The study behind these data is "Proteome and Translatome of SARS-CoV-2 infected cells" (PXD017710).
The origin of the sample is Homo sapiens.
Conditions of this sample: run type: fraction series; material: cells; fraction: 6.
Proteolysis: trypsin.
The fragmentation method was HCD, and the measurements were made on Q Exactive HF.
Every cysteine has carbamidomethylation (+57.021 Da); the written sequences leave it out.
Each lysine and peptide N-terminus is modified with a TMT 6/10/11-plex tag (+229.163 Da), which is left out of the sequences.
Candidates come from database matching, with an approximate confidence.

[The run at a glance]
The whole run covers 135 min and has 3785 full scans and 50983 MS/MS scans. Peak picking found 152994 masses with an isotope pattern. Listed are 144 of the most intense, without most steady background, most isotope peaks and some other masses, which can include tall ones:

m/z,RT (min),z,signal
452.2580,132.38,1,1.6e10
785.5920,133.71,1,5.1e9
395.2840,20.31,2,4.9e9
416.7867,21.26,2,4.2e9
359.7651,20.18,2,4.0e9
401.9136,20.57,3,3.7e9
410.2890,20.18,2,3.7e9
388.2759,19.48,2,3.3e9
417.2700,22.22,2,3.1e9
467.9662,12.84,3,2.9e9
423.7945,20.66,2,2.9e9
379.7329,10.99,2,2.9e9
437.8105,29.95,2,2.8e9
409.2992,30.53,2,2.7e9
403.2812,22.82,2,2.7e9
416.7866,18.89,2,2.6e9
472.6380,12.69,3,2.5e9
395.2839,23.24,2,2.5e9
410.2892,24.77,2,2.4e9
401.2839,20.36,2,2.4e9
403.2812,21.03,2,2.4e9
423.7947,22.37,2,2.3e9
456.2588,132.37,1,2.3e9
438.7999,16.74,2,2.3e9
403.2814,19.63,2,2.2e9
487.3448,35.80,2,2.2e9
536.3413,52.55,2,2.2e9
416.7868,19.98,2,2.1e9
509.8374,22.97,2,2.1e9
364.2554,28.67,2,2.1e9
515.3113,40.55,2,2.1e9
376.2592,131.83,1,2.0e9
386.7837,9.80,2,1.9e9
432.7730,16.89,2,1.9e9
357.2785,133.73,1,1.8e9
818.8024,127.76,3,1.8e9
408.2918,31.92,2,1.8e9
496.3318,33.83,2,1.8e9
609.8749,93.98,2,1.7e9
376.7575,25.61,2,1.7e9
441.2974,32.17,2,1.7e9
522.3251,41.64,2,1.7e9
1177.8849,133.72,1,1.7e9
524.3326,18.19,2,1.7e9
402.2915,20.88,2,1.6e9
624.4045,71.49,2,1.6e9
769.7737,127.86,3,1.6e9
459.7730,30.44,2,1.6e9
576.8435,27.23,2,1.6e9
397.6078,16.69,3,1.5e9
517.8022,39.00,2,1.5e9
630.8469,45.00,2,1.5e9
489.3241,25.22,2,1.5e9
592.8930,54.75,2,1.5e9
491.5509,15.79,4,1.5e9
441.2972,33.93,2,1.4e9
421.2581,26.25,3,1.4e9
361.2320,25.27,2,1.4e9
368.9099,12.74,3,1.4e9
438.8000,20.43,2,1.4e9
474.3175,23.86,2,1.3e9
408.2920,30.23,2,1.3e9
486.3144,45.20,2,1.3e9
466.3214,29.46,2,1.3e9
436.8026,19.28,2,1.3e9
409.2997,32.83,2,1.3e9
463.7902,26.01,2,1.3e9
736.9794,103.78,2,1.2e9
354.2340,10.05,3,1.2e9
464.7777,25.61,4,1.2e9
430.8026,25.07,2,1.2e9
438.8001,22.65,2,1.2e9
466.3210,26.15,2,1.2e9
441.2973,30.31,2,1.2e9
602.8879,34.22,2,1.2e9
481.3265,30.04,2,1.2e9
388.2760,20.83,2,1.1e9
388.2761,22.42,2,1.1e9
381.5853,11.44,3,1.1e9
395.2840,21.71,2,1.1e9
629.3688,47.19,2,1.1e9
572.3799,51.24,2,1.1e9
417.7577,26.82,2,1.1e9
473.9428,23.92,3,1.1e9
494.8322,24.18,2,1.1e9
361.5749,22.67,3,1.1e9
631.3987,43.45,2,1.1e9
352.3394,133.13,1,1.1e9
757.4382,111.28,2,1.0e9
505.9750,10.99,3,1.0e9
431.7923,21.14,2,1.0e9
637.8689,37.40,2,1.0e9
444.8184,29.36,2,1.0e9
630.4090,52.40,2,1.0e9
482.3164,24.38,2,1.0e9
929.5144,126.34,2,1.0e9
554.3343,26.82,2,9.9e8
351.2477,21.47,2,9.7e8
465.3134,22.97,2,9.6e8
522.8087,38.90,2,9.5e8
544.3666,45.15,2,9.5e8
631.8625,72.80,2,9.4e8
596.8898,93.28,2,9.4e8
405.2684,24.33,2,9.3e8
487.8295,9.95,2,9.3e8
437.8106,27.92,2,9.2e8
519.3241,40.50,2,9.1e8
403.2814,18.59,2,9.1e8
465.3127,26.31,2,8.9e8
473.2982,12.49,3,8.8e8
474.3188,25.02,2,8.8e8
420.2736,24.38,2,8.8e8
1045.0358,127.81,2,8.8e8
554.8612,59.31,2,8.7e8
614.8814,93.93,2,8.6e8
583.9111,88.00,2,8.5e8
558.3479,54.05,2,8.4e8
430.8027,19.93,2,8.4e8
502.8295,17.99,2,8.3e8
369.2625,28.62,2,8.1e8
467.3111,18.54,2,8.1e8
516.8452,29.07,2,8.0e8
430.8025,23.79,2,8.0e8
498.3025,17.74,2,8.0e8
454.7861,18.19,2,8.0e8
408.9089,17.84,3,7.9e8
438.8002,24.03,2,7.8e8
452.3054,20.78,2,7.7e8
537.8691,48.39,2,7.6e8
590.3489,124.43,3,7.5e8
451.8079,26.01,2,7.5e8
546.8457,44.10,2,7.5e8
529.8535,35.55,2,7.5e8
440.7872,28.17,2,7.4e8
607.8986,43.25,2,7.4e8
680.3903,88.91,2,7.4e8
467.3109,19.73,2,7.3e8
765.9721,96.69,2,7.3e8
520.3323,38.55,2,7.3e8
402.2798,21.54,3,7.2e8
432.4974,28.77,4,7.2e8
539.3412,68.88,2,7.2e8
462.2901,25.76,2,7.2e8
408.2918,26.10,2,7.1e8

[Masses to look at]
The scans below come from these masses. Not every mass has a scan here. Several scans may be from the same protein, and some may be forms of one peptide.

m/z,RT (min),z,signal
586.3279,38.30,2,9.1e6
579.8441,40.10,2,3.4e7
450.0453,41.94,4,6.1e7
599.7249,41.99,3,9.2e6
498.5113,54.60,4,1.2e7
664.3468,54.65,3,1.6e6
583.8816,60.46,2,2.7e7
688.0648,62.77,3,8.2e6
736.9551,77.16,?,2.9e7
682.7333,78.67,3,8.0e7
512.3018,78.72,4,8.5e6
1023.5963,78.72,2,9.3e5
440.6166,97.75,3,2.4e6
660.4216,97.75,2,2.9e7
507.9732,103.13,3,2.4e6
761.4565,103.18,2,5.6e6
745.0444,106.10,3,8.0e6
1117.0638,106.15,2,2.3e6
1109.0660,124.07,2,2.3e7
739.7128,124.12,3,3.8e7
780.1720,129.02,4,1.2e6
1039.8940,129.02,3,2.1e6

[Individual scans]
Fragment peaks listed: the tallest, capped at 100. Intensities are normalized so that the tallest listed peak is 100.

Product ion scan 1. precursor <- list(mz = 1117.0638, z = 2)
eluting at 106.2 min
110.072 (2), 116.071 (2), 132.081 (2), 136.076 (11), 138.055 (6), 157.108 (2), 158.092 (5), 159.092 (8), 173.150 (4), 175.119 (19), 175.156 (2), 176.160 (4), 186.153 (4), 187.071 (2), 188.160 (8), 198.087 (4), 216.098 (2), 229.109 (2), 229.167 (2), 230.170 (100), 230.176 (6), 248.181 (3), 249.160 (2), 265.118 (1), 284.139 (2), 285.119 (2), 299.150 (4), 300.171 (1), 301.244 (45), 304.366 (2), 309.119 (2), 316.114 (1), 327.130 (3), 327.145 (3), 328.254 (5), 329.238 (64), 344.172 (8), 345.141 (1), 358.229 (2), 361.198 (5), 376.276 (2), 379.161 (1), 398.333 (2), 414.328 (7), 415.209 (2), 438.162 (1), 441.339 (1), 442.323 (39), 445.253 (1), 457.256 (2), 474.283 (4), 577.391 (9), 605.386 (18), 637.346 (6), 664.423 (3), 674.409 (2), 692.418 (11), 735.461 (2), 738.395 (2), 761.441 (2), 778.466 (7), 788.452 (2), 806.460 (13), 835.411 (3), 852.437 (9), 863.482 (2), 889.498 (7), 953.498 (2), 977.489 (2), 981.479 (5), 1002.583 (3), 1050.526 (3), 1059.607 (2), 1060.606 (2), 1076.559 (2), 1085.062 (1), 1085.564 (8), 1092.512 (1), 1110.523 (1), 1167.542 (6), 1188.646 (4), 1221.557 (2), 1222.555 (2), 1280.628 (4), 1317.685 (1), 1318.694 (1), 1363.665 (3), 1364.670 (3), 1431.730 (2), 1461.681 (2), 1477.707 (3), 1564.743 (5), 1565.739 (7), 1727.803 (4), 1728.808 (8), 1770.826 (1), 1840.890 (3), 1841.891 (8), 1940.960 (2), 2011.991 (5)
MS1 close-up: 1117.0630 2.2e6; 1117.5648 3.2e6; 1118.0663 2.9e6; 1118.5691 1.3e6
Match: VLYSNM[Oxidation]LGEENTYLWR
Reliability: firm, 99%
Protein: Solute carrier family 25 member 3 (SLC25A3, Q00325)
Labelled peaks: y1 (175.12), y2 (361.20), y3 (474.28), y4 (637.35), y5 (738.40), y6 (852.44), y7 (981.48), y8 (1110.52), y9 (1167.54), y10 (1280.63), b1 (329.24), b2 (442.32), b3 (605.39), b4 (692.42), b5 (806.46), b6 (953.50), y1-H2O (157.11), y1-NH3 (158.09), y2-NH3 (344.17), y3-NH3 (457.26), y6-NH3 (835.41), y8-H2O (1092.51), y13-CH4SO (1564.74), y14-CH4SO (1727.80), y15-CH4SO (1840.89), b4-H2O (674.41), b5-H2O (788.45), b6-CH4SO (889.50), b7-CH4SO (1002.58), b8-CH4SO (1059.61), b9-CH4SO (1188.65), b10-CH4SO (1317.69), b10-H2O (1363.67), b10-NH3 (1364.67), b11-CH4SO (1431.73), b11-H2O (1477.71), a1 (301.24), a2 (414.33), a3 (577.39), a4 (664.42), a5 (778.47), p-CH4SO++ (1085.06), int GE (187.07), int NT-H2O (198.09), int NT (216.10), int TY (265.12), int LW (300.17), int GEE (316.11), int ENT-H2O (327.13), int ENT (345.14), int NTY (379.16), imm(Y) (136.08), imm(W) (159.09), intact tag (230.17), b8-CH4SO isotope (1060.61), b10-CH4SO isotope (1318.69), y13-CH4SO isotope (1565.74)

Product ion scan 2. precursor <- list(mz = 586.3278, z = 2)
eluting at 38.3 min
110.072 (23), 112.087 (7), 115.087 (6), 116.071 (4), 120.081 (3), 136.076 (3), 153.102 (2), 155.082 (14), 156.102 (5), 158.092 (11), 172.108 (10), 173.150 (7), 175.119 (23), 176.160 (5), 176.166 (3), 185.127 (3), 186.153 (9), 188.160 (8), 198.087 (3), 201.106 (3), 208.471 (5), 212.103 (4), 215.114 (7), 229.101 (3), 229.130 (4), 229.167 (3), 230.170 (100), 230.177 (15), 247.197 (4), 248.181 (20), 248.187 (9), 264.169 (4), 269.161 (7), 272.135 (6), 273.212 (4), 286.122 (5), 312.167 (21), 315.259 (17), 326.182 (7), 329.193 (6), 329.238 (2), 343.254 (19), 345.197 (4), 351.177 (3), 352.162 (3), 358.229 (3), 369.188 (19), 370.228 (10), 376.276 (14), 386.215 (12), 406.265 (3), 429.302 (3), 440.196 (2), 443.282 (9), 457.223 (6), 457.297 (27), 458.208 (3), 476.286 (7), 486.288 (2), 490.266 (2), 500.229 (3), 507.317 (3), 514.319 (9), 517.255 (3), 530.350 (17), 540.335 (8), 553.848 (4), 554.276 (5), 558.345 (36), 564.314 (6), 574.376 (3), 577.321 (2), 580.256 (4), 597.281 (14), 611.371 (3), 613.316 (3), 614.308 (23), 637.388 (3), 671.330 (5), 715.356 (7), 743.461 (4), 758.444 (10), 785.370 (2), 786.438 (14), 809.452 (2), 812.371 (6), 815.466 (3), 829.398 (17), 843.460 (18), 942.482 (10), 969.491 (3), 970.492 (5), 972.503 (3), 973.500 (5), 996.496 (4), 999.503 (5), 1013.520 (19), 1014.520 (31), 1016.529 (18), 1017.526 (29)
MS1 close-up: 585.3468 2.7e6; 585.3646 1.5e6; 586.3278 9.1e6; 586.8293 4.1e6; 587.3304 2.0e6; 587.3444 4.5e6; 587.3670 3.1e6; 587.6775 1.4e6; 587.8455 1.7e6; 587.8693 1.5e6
Match: LNTPMGPGR
Reliability: firm, 99%
Protein: Galectin-8 (LGALS8, O00214)
Labelled peaks: y1 (175.12), y3 (329.19), y4 (386.22), y5 (517.26), y6 (614.31), y7 (715.36), y8 (829.40), b1 (343.25), b2 (457.30), b3 (558.35), b5 (786.44), b6 (843.46), y1-NH3 (158.09), y2-NH3 (215.11), y3-NH3 (312.17), y4-NH3 (369.19), y5-NH3 (500.23), y6-NH3 (597.28), y8-NH3 (812.37), b3-H2O (540.34), b4-H2O (637.39), a1 (315.26), a2 (429.30), a3 (530.35), a5 (758.44), a6 (815.47), p-H2O++ (577.32), int GPG (212.10), int PMG (286.12), int PMGPG (440.20), imm(R-NH3) (112.09), intact tag (230.17)

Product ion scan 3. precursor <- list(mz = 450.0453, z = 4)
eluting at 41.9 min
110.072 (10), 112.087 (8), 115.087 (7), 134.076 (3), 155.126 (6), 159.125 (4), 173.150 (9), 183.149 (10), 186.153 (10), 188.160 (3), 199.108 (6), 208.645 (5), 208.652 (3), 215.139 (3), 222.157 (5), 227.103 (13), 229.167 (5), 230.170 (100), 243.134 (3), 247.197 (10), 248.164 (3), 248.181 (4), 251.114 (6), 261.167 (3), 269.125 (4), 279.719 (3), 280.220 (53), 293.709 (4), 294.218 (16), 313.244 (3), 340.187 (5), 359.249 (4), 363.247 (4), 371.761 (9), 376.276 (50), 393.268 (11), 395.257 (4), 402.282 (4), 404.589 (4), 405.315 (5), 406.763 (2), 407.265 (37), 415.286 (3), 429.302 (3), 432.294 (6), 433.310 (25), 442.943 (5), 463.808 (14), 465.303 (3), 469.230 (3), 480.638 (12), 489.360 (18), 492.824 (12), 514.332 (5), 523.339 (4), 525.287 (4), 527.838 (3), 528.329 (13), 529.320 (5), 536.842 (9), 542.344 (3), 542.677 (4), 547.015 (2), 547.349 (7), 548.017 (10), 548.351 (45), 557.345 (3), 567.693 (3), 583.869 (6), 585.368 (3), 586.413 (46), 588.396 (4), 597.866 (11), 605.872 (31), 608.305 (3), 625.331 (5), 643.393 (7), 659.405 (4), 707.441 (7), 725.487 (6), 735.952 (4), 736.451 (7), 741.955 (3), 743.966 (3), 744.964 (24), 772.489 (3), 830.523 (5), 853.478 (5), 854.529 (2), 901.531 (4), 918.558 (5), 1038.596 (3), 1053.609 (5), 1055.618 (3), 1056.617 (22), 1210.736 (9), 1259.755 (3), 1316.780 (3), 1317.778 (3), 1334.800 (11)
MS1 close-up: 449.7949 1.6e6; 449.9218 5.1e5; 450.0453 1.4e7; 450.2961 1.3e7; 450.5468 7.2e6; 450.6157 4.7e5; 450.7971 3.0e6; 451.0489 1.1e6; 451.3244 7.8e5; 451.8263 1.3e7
Match: KPELERPIK
Reliability: firm, 99%
Protein: Large neutral amino acids transporter small subunit 1 (SLC7A5, Q01650)
Labelled peaks: y1 (376.28), y2 (489.36), y3 (586.41), y3++ (293.71), y4++ (371.76), y6++ (492.82), y7++ (557.35), y8 (1210.74), y8++ (605.87), b1++ (294.22), b3++ (407.27), b4++ (463.81), b5++ (528.33), b6+++ (404.59), y1-NH3 (359.25), y4-NH3 (725.49), y4-NH3++ (363.25), y5-NH3 (854.53), b6-NH3++ (597.87), int PEL (340.19), int PELE (469.23), int PELER (625.33), imm(R-NH3) (112.09), intact tag (230.17)

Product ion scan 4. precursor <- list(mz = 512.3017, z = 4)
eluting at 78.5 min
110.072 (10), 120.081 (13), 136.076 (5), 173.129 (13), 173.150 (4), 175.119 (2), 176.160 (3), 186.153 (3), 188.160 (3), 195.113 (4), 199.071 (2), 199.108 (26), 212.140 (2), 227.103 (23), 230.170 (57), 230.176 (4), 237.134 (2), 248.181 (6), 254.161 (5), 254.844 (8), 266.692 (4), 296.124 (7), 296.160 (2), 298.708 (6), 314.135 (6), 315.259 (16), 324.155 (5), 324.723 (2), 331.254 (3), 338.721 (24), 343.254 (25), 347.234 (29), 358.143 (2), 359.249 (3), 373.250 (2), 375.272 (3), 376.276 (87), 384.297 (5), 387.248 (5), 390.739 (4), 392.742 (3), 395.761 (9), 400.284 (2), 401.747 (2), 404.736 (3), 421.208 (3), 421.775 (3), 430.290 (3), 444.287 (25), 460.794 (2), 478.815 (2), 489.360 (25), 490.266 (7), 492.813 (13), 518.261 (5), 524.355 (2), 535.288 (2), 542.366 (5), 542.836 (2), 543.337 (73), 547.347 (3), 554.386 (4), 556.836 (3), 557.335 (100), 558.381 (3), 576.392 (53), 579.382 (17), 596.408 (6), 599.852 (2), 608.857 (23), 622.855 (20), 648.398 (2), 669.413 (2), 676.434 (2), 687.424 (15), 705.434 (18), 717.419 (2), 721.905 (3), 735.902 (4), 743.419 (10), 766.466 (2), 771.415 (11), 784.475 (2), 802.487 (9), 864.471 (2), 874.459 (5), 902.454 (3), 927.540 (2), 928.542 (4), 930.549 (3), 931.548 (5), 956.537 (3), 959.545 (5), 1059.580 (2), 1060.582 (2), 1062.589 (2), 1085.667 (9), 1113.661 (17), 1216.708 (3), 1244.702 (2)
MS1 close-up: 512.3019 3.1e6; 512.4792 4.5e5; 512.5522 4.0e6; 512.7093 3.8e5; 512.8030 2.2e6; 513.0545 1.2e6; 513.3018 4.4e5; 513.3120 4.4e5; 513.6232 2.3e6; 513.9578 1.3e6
Match: LPRPPPPEMPESLK
Reliability: firm, 99%
Protein: Solute carrier family 25 member 3 (SLC25A3, Q00325)
Labelled peaks: y1 (376.28), y2 (489.36), y3 (576.39), y4 (705.43), y5 (802.49), y5++ (401.75), b1 (343.25), b3 (596.41), b3++ (298.71), b4++ (347.23), b5++ (395.76), b6++ (444.29), b7++ (492.81), b8 (1113.66), b8++ (557.34), b9 (1244.70), b9++ (622.86), b11++ (735.90), y1-NH3 (359.25), y3-H2O (558.38), y4-H2O (687.42), y5-H2O (784.48), y5-H2O++ (392.74), b3-NH3 (579.38), b4-NH3 (676.43), b4-NH3++ (338.72), b5-NH3++ (387.25), a1 (315.26), a8 (1085.67), a9 (1216.71), int PP (195.11), int PE-CO (199.11), int PE (227.10), int PR (254.16), int PES-H2O (296.12), int PES (314.14), int PPE (324.16), int PEM (358.14), int PPPE (421.21), int PPPPE (518.26), intact tag (230.17)

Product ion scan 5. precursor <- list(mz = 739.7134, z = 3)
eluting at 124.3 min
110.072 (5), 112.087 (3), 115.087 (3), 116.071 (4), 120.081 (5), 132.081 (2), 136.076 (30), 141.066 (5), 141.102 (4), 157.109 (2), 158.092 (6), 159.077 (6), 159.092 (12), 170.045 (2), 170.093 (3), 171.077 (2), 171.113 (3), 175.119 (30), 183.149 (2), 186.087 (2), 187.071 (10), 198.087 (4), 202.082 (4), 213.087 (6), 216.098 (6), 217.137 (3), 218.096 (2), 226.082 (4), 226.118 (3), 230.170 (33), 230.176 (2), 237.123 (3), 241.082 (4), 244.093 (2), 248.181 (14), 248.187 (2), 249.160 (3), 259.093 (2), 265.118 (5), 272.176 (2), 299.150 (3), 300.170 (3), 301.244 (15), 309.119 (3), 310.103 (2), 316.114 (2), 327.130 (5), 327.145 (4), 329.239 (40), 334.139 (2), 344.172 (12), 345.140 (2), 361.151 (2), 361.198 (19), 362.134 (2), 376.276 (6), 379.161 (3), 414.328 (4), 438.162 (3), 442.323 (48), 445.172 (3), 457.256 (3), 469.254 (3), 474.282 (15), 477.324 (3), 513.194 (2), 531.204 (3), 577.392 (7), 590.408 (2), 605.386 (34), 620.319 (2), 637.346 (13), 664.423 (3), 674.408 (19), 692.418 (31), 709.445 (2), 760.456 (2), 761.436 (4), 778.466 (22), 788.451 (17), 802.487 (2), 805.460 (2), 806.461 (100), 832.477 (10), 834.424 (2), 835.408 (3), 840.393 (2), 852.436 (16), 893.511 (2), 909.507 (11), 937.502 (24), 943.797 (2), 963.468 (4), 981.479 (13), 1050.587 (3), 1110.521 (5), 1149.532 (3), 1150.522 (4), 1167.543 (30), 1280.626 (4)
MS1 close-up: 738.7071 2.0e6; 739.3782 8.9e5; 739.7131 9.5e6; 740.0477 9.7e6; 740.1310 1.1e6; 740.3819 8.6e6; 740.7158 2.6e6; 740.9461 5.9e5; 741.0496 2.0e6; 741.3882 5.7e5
Relative to scan 1, this peptide measures about 15.99 Da lighter. Shared peaks include that scan's y2, y3, y4, y6, y7, y8, y9 and y10. Moved by the same mass: that scan's b6 to 937.50.
Match: VLYSNMLGEENTYLWR
Reliability: firm, 99%
Protein: Solute carrier family 25 member 3 (SLC25A3, Q00325)
Labelled peaks: y1 (175.12), y2 (361.20), y3 (474.28), y4 (637.35), y6 (852.44), y7 (981.48), y8 (1110.52), y9 (1167.54), y10 (1280.63), b1 (329.24), b2 (442.32), b3 (605.39), b4 (692.42), b5 (806.46), b6 (937.50), b7 (1050.59), y1-H2O (157.11), y1-NH3 (158.09), y2-NH3 (344.17), y3-NH3 (457.26), y4-NH3 (620.32), y6-H2O (834.42), y6-NH3 (835.41), y7-H2O (963.47), y9-H2O (1149.53), y9-NH3 (1150.52), b4-H2O (674.41), b5-H2O (788.45), a1 (301.24), a2 (414.33), a3 (577.39), a4 (664.42), a5 (778.47), a6 (909.51), int GE-CO (159.08), int LG (171.11), int GE (187.07), int NT-H2O (198.09), int SN (202.08), int NT (216.10), int EN-H2O (226.08), int TY-CO (237.12), int EE-H2O (241.08), int EN (244.09), int EE (259.09), int TY (265.12), int LW-CO (272.18), int LW (300.17), int GEE (316.11), int ENT-H2O (327.13), int ENT (345.14), int NTY-H2O (361.15), int NTY (379.16), imm(R-NH3) (112.09), imm(Y) (136.08), imm(W) (159.09), intact tag (230.17)

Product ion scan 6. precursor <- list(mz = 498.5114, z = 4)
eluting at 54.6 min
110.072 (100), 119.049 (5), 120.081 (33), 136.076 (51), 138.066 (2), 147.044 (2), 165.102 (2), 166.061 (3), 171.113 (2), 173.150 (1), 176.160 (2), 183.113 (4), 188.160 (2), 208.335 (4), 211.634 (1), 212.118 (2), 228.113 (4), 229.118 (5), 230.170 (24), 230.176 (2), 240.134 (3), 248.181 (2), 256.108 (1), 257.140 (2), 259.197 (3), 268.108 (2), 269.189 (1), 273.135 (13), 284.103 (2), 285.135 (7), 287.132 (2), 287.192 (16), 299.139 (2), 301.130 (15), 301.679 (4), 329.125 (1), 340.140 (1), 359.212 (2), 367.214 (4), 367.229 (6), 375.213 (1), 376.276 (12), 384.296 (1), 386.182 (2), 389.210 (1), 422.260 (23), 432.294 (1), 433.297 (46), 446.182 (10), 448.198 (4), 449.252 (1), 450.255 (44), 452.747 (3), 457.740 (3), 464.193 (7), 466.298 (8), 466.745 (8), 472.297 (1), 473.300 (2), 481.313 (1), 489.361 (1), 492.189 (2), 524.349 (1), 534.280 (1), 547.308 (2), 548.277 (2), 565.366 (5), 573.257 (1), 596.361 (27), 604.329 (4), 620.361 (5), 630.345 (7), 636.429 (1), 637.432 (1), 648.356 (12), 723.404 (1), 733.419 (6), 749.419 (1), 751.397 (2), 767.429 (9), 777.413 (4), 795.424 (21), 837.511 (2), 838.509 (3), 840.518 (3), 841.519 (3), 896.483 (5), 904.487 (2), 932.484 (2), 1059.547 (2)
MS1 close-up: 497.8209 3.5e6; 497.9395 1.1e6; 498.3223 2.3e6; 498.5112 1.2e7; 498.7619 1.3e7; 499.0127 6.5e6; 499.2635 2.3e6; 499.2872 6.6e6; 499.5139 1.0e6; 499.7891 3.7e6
Match: GYPTFHYYHYGK
Reliability: firm, 99%
Protein: Protein disulfide-isomerase A5 (PDIA5, Q14554)
Labelled peaks: y1 (376.28), y2 (433.30), y3 (596.36), y4 (733.42), y4++ (367.21), y5 (896.48), y6 (1059.55), b1 (287.19), b2 (450.26), b3 (547.31), b4 (648.36), b5 (795.42), b6 (932.48), b6++ (466.75), b7++ (548.28), b4-H2O (630.35), b5-H2O (777.41), b6-H2O++ (457.74), a1 (259.20), a2 (422.26), a4 (620.36), a5 (767.43), a6 (904.49), int FH-CO (257.14), int HY-CO (273.14), int FH (285.14), int HY (301.13), int TFH (386.18), int FHY (448.20), int HYY (464.19), imm(H) (110.07), imm(F) (120.08), imm(Y) (136.08), intact tag (230.17)

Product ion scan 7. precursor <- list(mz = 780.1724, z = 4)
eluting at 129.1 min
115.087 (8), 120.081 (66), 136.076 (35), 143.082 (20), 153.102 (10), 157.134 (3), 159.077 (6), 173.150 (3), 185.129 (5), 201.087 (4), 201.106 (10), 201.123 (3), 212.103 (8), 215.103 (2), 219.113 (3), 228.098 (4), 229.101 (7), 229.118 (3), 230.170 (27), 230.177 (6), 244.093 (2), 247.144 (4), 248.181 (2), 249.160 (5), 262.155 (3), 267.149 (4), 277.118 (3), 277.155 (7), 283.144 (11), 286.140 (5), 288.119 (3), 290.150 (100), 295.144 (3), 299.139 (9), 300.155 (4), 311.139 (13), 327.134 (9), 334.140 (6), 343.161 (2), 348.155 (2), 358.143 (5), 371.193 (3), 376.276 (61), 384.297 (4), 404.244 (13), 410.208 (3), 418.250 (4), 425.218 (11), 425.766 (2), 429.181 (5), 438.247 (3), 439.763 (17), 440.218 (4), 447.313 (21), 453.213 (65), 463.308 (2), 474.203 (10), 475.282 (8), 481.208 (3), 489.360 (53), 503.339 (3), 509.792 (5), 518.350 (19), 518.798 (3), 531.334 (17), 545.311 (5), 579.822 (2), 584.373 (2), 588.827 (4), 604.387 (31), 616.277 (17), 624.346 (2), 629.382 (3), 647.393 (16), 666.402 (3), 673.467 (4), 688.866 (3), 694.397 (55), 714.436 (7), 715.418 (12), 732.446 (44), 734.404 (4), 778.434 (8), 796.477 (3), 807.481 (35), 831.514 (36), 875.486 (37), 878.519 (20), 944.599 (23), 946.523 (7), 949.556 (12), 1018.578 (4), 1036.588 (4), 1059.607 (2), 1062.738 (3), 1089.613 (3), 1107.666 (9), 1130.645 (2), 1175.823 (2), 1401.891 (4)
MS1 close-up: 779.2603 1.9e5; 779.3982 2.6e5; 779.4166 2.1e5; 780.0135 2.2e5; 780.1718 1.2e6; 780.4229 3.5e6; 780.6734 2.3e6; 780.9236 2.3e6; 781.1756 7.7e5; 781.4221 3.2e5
Match: TSLYLAASASAEFFADIALAPMEAAK
Reliability: firm, 99%
Protein: Solute carrier family 25 member 3 (SLC25A3, Q00325)
Labelled peaks: y1 (376.28), y2 (447.31), y3 (518.35), y4 (647.39), y5 (778.43), y6 (875.49), y6++ (438.25), y7 (946.52), y8 (1059.61), y9 (1130.65), b2 (418.25), b3 (531.33), b4 (694.40), b5 (807.48), b6 (878.52), b7 (949.56), b8 (1036.59), y4-H2O (629.38), b8-H2O (1018.58), b9-H2O (1089.61), a3 (503.34), a4 (666.40), int SAE (288.12), int ADI (300.16), int FAD (334.14), int AEF (348.16), int PME (358.14), int ADIA (371.19), int APME (429.18), int FFAD (481.21), imm(F) (120.08), imm(Y) (136.08), intact tag (230.17)

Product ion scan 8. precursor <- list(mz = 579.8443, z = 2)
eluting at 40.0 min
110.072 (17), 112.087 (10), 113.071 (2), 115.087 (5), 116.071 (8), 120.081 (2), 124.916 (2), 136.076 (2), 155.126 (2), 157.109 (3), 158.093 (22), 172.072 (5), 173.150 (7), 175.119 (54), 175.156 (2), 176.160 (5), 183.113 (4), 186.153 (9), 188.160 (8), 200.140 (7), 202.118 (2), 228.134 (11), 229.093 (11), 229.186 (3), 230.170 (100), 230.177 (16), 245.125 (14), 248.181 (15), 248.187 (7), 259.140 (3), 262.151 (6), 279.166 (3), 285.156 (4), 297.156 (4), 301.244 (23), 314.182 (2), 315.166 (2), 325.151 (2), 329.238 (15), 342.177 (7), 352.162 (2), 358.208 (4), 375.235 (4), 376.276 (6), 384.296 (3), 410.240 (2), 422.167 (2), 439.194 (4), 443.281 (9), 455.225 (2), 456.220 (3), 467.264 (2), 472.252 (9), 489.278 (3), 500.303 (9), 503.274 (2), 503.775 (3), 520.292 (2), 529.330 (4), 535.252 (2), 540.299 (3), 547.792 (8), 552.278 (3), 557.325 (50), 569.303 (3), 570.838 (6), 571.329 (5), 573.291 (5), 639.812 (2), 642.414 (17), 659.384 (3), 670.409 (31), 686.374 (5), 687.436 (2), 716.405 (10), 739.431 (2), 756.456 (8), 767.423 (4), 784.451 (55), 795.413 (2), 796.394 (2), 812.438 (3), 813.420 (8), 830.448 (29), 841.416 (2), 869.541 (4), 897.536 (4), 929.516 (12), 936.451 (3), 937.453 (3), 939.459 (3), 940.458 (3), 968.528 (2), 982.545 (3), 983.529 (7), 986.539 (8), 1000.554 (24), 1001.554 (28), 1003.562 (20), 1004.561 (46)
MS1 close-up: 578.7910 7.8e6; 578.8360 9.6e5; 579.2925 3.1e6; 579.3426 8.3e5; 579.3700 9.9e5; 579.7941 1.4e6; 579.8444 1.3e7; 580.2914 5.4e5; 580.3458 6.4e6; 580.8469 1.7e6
Match: VNGGLNLSR
Reliability: firm, 99%
Protein: Protein phosphatase 1G (PPM1G, O15355)
Labelled peaks: y1 (175.12), y2 (262.15), y3 (375.24), y4 (489.28), y6 (659.38), y7 (716.41), y8 (830.45), b1 (329.24), b2 (443.28), b3 (500.30), b4 (557.33), b5 (670.41), b6 (784.45), b7 (897.54), y1-H2O (157.11), y1-NH3 (158.09), y2-NH3 (245.13), y3-NH3 (358.21), y4-NH3 (472.25), y8-H2O (812.44), y8-NH3 (813.42), b4-NH3 (540.30), b6-NH3 (767.42), a1 (301.24), a4 (529.33), a5 (642.41), a6 (756.46), a7 (869.54), p-H2O++ (570.84), p-NH3++ (571.33), int NG (172.07), int LN-CO (200.14), int LN (228.13), int NGG (229.09), int GLN (285.16), int NLS-H2O (297.16), int NLS (315.17), int NGGL (342.18), imm(R-NH3) (112.09), intact tag (230.17)

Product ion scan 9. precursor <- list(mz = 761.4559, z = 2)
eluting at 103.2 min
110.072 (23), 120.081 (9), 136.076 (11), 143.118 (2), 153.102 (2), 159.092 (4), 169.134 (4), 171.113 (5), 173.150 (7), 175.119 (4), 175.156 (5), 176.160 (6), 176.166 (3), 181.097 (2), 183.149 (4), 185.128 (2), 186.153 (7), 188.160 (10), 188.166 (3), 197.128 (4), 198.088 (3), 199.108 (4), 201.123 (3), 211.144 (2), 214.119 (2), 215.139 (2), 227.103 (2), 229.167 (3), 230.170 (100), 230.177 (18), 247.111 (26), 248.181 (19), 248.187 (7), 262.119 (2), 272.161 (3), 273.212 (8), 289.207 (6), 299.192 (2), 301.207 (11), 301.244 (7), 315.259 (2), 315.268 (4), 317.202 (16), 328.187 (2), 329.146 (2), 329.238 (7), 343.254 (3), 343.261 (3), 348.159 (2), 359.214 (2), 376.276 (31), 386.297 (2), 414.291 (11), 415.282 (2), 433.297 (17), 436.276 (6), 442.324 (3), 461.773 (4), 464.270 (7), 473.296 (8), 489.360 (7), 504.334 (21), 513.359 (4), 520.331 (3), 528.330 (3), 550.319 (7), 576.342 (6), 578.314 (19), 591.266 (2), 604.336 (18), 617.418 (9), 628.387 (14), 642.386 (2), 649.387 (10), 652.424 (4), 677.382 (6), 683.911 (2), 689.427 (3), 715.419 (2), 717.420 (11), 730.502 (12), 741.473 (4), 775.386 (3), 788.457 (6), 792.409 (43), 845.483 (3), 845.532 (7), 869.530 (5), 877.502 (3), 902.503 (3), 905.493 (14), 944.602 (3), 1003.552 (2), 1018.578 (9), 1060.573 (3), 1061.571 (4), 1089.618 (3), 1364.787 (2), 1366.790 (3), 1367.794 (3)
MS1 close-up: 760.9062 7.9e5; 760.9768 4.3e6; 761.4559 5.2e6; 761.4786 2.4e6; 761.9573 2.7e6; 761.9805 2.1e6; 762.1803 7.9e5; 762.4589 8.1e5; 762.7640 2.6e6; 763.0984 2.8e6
Match: SFNVDLLAGK
Reliability: firm, 99%
Protein: Galectin-8 (LGALS8, O00214)
Labelled peaks: y1 (376.28), y2 (433.30), y3 (504.33), y4 (617.42), y5 (730.50), y6 (845.53), y7 (944.60), b1 (317.20), b2 (464.27), b3 (578.31), b4 (677.38), b5 (792.41), b6 (905.49), b7 (1018.58), b8 (1089.62), b5-NH3 (775.39), a1 (289.21), a2 (436.28), a3 (550.32), a4 (649.39), a6 (877.50), int VDL (328.19), int NVD (329.15), imm(F) (120.08), intact tag (230.17)
Further peaks fit a co-eluting peptide: ALVDLQYIK [z=2] - b2 (414.29), y2 (489.36), b3 (513.36), b4 (628.39), y3 (652.42), b5 (741.47), b6 (869.53)

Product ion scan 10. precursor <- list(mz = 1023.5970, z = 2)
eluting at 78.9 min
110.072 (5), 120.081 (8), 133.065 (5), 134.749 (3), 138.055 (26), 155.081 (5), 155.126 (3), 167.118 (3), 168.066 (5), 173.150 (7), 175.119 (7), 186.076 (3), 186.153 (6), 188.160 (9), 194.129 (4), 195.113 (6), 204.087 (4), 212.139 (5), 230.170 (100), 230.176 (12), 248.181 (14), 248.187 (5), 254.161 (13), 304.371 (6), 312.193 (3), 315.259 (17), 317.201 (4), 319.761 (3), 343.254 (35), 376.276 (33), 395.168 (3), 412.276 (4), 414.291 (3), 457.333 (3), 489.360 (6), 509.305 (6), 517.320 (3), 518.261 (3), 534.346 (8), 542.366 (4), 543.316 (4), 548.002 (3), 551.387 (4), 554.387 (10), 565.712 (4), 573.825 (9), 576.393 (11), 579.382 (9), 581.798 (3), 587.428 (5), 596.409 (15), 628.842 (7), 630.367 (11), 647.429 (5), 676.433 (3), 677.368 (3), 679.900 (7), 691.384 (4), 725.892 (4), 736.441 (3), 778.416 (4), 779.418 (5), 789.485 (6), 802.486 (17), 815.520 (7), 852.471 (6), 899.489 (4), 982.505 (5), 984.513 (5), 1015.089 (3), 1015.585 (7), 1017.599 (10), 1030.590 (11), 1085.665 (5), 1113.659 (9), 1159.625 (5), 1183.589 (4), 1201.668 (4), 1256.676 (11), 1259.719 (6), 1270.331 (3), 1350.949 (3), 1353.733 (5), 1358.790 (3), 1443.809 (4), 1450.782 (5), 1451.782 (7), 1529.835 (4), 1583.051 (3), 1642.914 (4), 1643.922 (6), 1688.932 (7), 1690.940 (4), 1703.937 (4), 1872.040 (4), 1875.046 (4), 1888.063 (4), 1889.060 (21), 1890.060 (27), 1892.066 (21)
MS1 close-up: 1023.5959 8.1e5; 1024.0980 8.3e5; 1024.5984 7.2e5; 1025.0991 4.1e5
The same neutral mass as scan 4, in a different charge state and at about the same time. The peaks in common include that scan's b1, b3, b8, y1, y2, y3 and y5.
Match: LPRPPPPEMPESLK
Reliability: firm, 99%
Protein: Solute carrier family 25 member 3 (SLC25A3, Q00325)
Labelled peaks: y1 (376.28), y2 (489.36), y3 (576.39), y5 (802.49), y8 (1159.63), y9 (1256.68), y9++ (628.84), y10 (1353.73), y10++ (677.37), y11 (1450.78), y11++ (725.89), y13 (1703.94), y13++ (852.47), b1 (343.25), b3 (596.41), b8 (1113.66), b12++ (779.42), b3-NH3 (579.38), b4-NH3 (676.43), a1 (315.26), a8 (1085.67), p-NH3++ (1015.09), int PPPPE (518.26), intact tag (230.17), p-NH3++ isotope (1015.59), y11 isotope (1451.78)

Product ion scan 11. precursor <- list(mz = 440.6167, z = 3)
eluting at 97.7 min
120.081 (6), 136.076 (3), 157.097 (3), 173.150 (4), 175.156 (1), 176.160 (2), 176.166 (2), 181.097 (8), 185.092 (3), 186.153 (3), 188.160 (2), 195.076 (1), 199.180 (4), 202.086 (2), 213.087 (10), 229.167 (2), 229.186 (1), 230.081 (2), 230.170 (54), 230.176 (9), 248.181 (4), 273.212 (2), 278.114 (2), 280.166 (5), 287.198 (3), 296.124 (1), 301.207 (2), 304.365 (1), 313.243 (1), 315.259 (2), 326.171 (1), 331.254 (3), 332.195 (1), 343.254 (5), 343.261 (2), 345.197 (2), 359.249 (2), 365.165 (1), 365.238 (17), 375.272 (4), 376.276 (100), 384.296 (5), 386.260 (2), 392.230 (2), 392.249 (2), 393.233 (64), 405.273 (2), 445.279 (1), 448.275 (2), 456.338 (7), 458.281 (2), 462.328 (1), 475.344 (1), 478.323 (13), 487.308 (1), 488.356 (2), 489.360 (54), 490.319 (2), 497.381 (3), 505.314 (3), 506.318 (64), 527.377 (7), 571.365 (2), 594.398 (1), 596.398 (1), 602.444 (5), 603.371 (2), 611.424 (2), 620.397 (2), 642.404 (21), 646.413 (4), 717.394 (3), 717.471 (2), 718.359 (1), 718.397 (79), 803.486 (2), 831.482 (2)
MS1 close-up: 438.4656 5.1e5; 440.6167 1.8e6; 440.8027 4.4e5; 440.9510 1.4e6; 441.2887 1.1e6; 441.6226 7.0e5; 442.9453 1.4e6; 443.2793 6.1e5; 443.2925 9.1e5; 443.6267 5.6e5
Match: YLPDIIK
Reliability: firm, 99%
Protein: Protein phosphatase 1G (PPM1G, O15355)
Labelled peaks: y1 (376.28), y2 (489.36), y3 (602.44), y4 (717.47), b1 (393.23), b2 (506.32), b3 (603.37), b4 (718.40), b5 (831.48), y1-NH3 (359.25), a1 (365.24), a2 (478.32), a5 (803.49), int PD-CO (185.09), int PD (213.09), int LPD (326.17), imm(Y) (136.08), intact tag (230.17)

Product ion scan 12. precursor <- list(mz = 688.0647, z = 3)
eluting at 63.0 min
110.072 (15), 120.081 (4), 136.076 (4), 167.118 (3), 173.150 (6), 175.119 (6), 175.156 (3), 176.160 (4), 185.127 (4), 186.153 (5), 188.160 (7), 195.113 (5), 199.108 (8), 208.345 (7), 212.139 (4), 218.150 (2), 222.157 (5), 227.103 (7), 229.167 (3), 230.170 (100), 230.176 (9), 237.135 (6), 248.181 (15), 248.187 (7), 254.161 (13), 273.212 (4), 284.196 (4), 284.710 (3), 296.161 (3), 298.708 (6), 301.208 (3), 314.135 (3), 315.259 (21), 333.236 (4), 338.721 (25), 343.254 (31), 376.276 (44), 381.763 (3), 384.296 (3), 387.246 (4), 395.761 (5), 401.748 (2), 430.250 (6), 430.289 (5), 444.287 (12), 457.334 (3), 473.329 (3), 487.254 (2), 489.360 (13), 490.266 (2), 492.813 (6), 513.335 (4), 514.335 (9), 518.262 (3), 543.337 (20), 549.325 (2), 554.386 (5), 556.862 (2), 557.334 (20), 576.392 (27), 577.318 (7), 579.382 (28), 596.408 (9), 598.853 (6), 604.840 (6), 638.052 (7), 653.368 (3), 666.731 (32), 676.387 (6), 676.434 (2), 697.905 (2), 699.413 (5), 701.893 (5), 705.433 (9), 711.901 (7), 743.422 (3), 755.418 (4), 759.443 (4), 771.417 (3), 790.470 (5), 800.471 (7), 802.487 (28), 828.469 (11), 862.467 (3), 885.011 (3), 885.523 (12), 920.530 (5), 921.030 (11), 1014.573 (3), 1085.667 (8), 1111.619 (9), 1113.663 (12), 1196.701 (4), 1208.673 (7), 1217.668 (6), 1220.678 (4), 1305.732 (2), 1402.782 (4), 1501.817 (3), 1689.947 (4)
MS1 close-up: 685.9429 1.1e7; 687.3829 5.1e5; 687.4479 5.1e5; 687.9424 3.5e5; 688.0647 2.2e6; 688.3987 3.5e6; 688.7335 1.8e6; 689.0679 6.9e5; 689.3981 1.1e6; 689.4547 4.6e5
Against scan 10, this peptide measures about 15.99 Da heavier. Recurring here: scan 10's b1, b3, b8, y1, y2, y3 and y5.
Match: LPRPPPPEM[Oxidation]PESLK
Reliability: firm, 99%
Protein: Solute carrier family 25 member 3 (SLC25A3, Q00325)
Labelled peaks: y1 (376.28), y2 (489.36), y3 (576.39), y4 (705.43), y5 (802.49), y5++ (401.75), b1 (343.25), b3 (596.41), b3++ (298.71), b5++ (395.76), b6++ (444.29), b7++ (492.81), b8 (1113.66), b8++ (557.33), y6-CH4SO (885.52), y7-CH4SO (1014.57), y8-CH4SO (1111.62), y9-CH4SO (1208.67), y10-CH4SO (1305.73), y11-CH4SO (1402.78), b3-NH3 (579.38), b4-NH3 (676.43), b4-NH3++ (338.72), b5-NH3++ (387.25), b9-CH4SO (1196.70), a1 (315.26), a8 (1085.67), p-CH4SO+++ (666.73), int PES (314.14), int PPPPE (518.26), intact tag (230.17)

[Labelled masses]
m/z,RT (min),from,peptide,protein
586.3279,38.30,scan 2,LNTPMGPGR,LGALS8
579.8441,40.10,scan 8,VNGGLNLSR,PPM1G
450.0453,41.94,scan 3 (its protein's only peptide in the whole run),KPELERPIK,SLC7A5 (rests on one peptide)
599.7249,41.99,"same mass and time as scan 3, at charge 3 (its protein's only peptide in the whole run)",KPELERPIK,SLC7A5 (rests on one peptide)
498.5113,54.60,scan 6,GYPTFHYYHYGK,PDIA5
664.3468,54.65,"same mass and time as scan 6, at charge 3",GYPTFHYYHYGK,PDIA5
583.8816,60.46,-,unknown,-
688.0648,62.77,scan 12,LPRPPPPEM[Oxidation]PESLK,SLC25A3
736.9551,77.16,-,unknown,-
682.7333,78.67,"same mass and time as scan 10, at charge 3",LPRPPPPEMPESLK,SLC25A3
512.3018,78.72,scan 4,LPRPPPPEMPESLK,SLC25A3
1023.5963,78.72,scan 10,LPRPPPPEMPESLK,SLC25A3
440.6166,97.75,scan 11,YLPDIIK,PPM1G
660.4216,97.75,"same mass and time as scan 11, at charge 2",YLPDIIK,PPM1G
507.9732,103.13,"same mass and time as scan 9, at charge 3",SFNVDLLAGK,LGALS8
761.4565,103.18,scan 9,SFNVDLLAGK,LGALS8
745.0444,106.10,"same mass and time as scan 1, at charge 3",VLYSNM[Oxidation]LGEENTYLWR,SLC25A3
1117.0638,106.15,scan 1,VLYSNM[Oxidation]LGEENTYLWR,SLC25A3
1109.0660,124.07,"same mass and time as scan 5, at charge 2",VLYSNMLGEENTYLWR,SLC25A3
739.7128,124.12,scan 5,VLYSNMLGEENTYLWR,SLC25A3
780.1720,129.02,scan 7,TSLYLAASASAEFFADIALAPMEAAK,SLC25A3
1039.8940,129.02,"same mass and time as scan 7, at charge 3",TSLYLAASASAEFFADIALAPMEAAK,SLC25A3

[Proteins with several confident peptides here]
- Scans 1, 4, 5, 7, 10 and 12: 3 peptides of Solute carrier family 25 member 3 (SLC25A3, Q00325). These scans cover residues 146-187 and 342-355 of its 362 residues.
- Scans 2 and 9: 2 peptides of Galectin-8 (LGALS8, O00214). These scans cover residues 191-199 and 213-222 of its 317 residues.
- Scans 8 and 11: 2 peptides of Protein phosphatase 1G (PPM1G, O15355). These scans cover residues 74-80 and 390-398 of its 546 residues.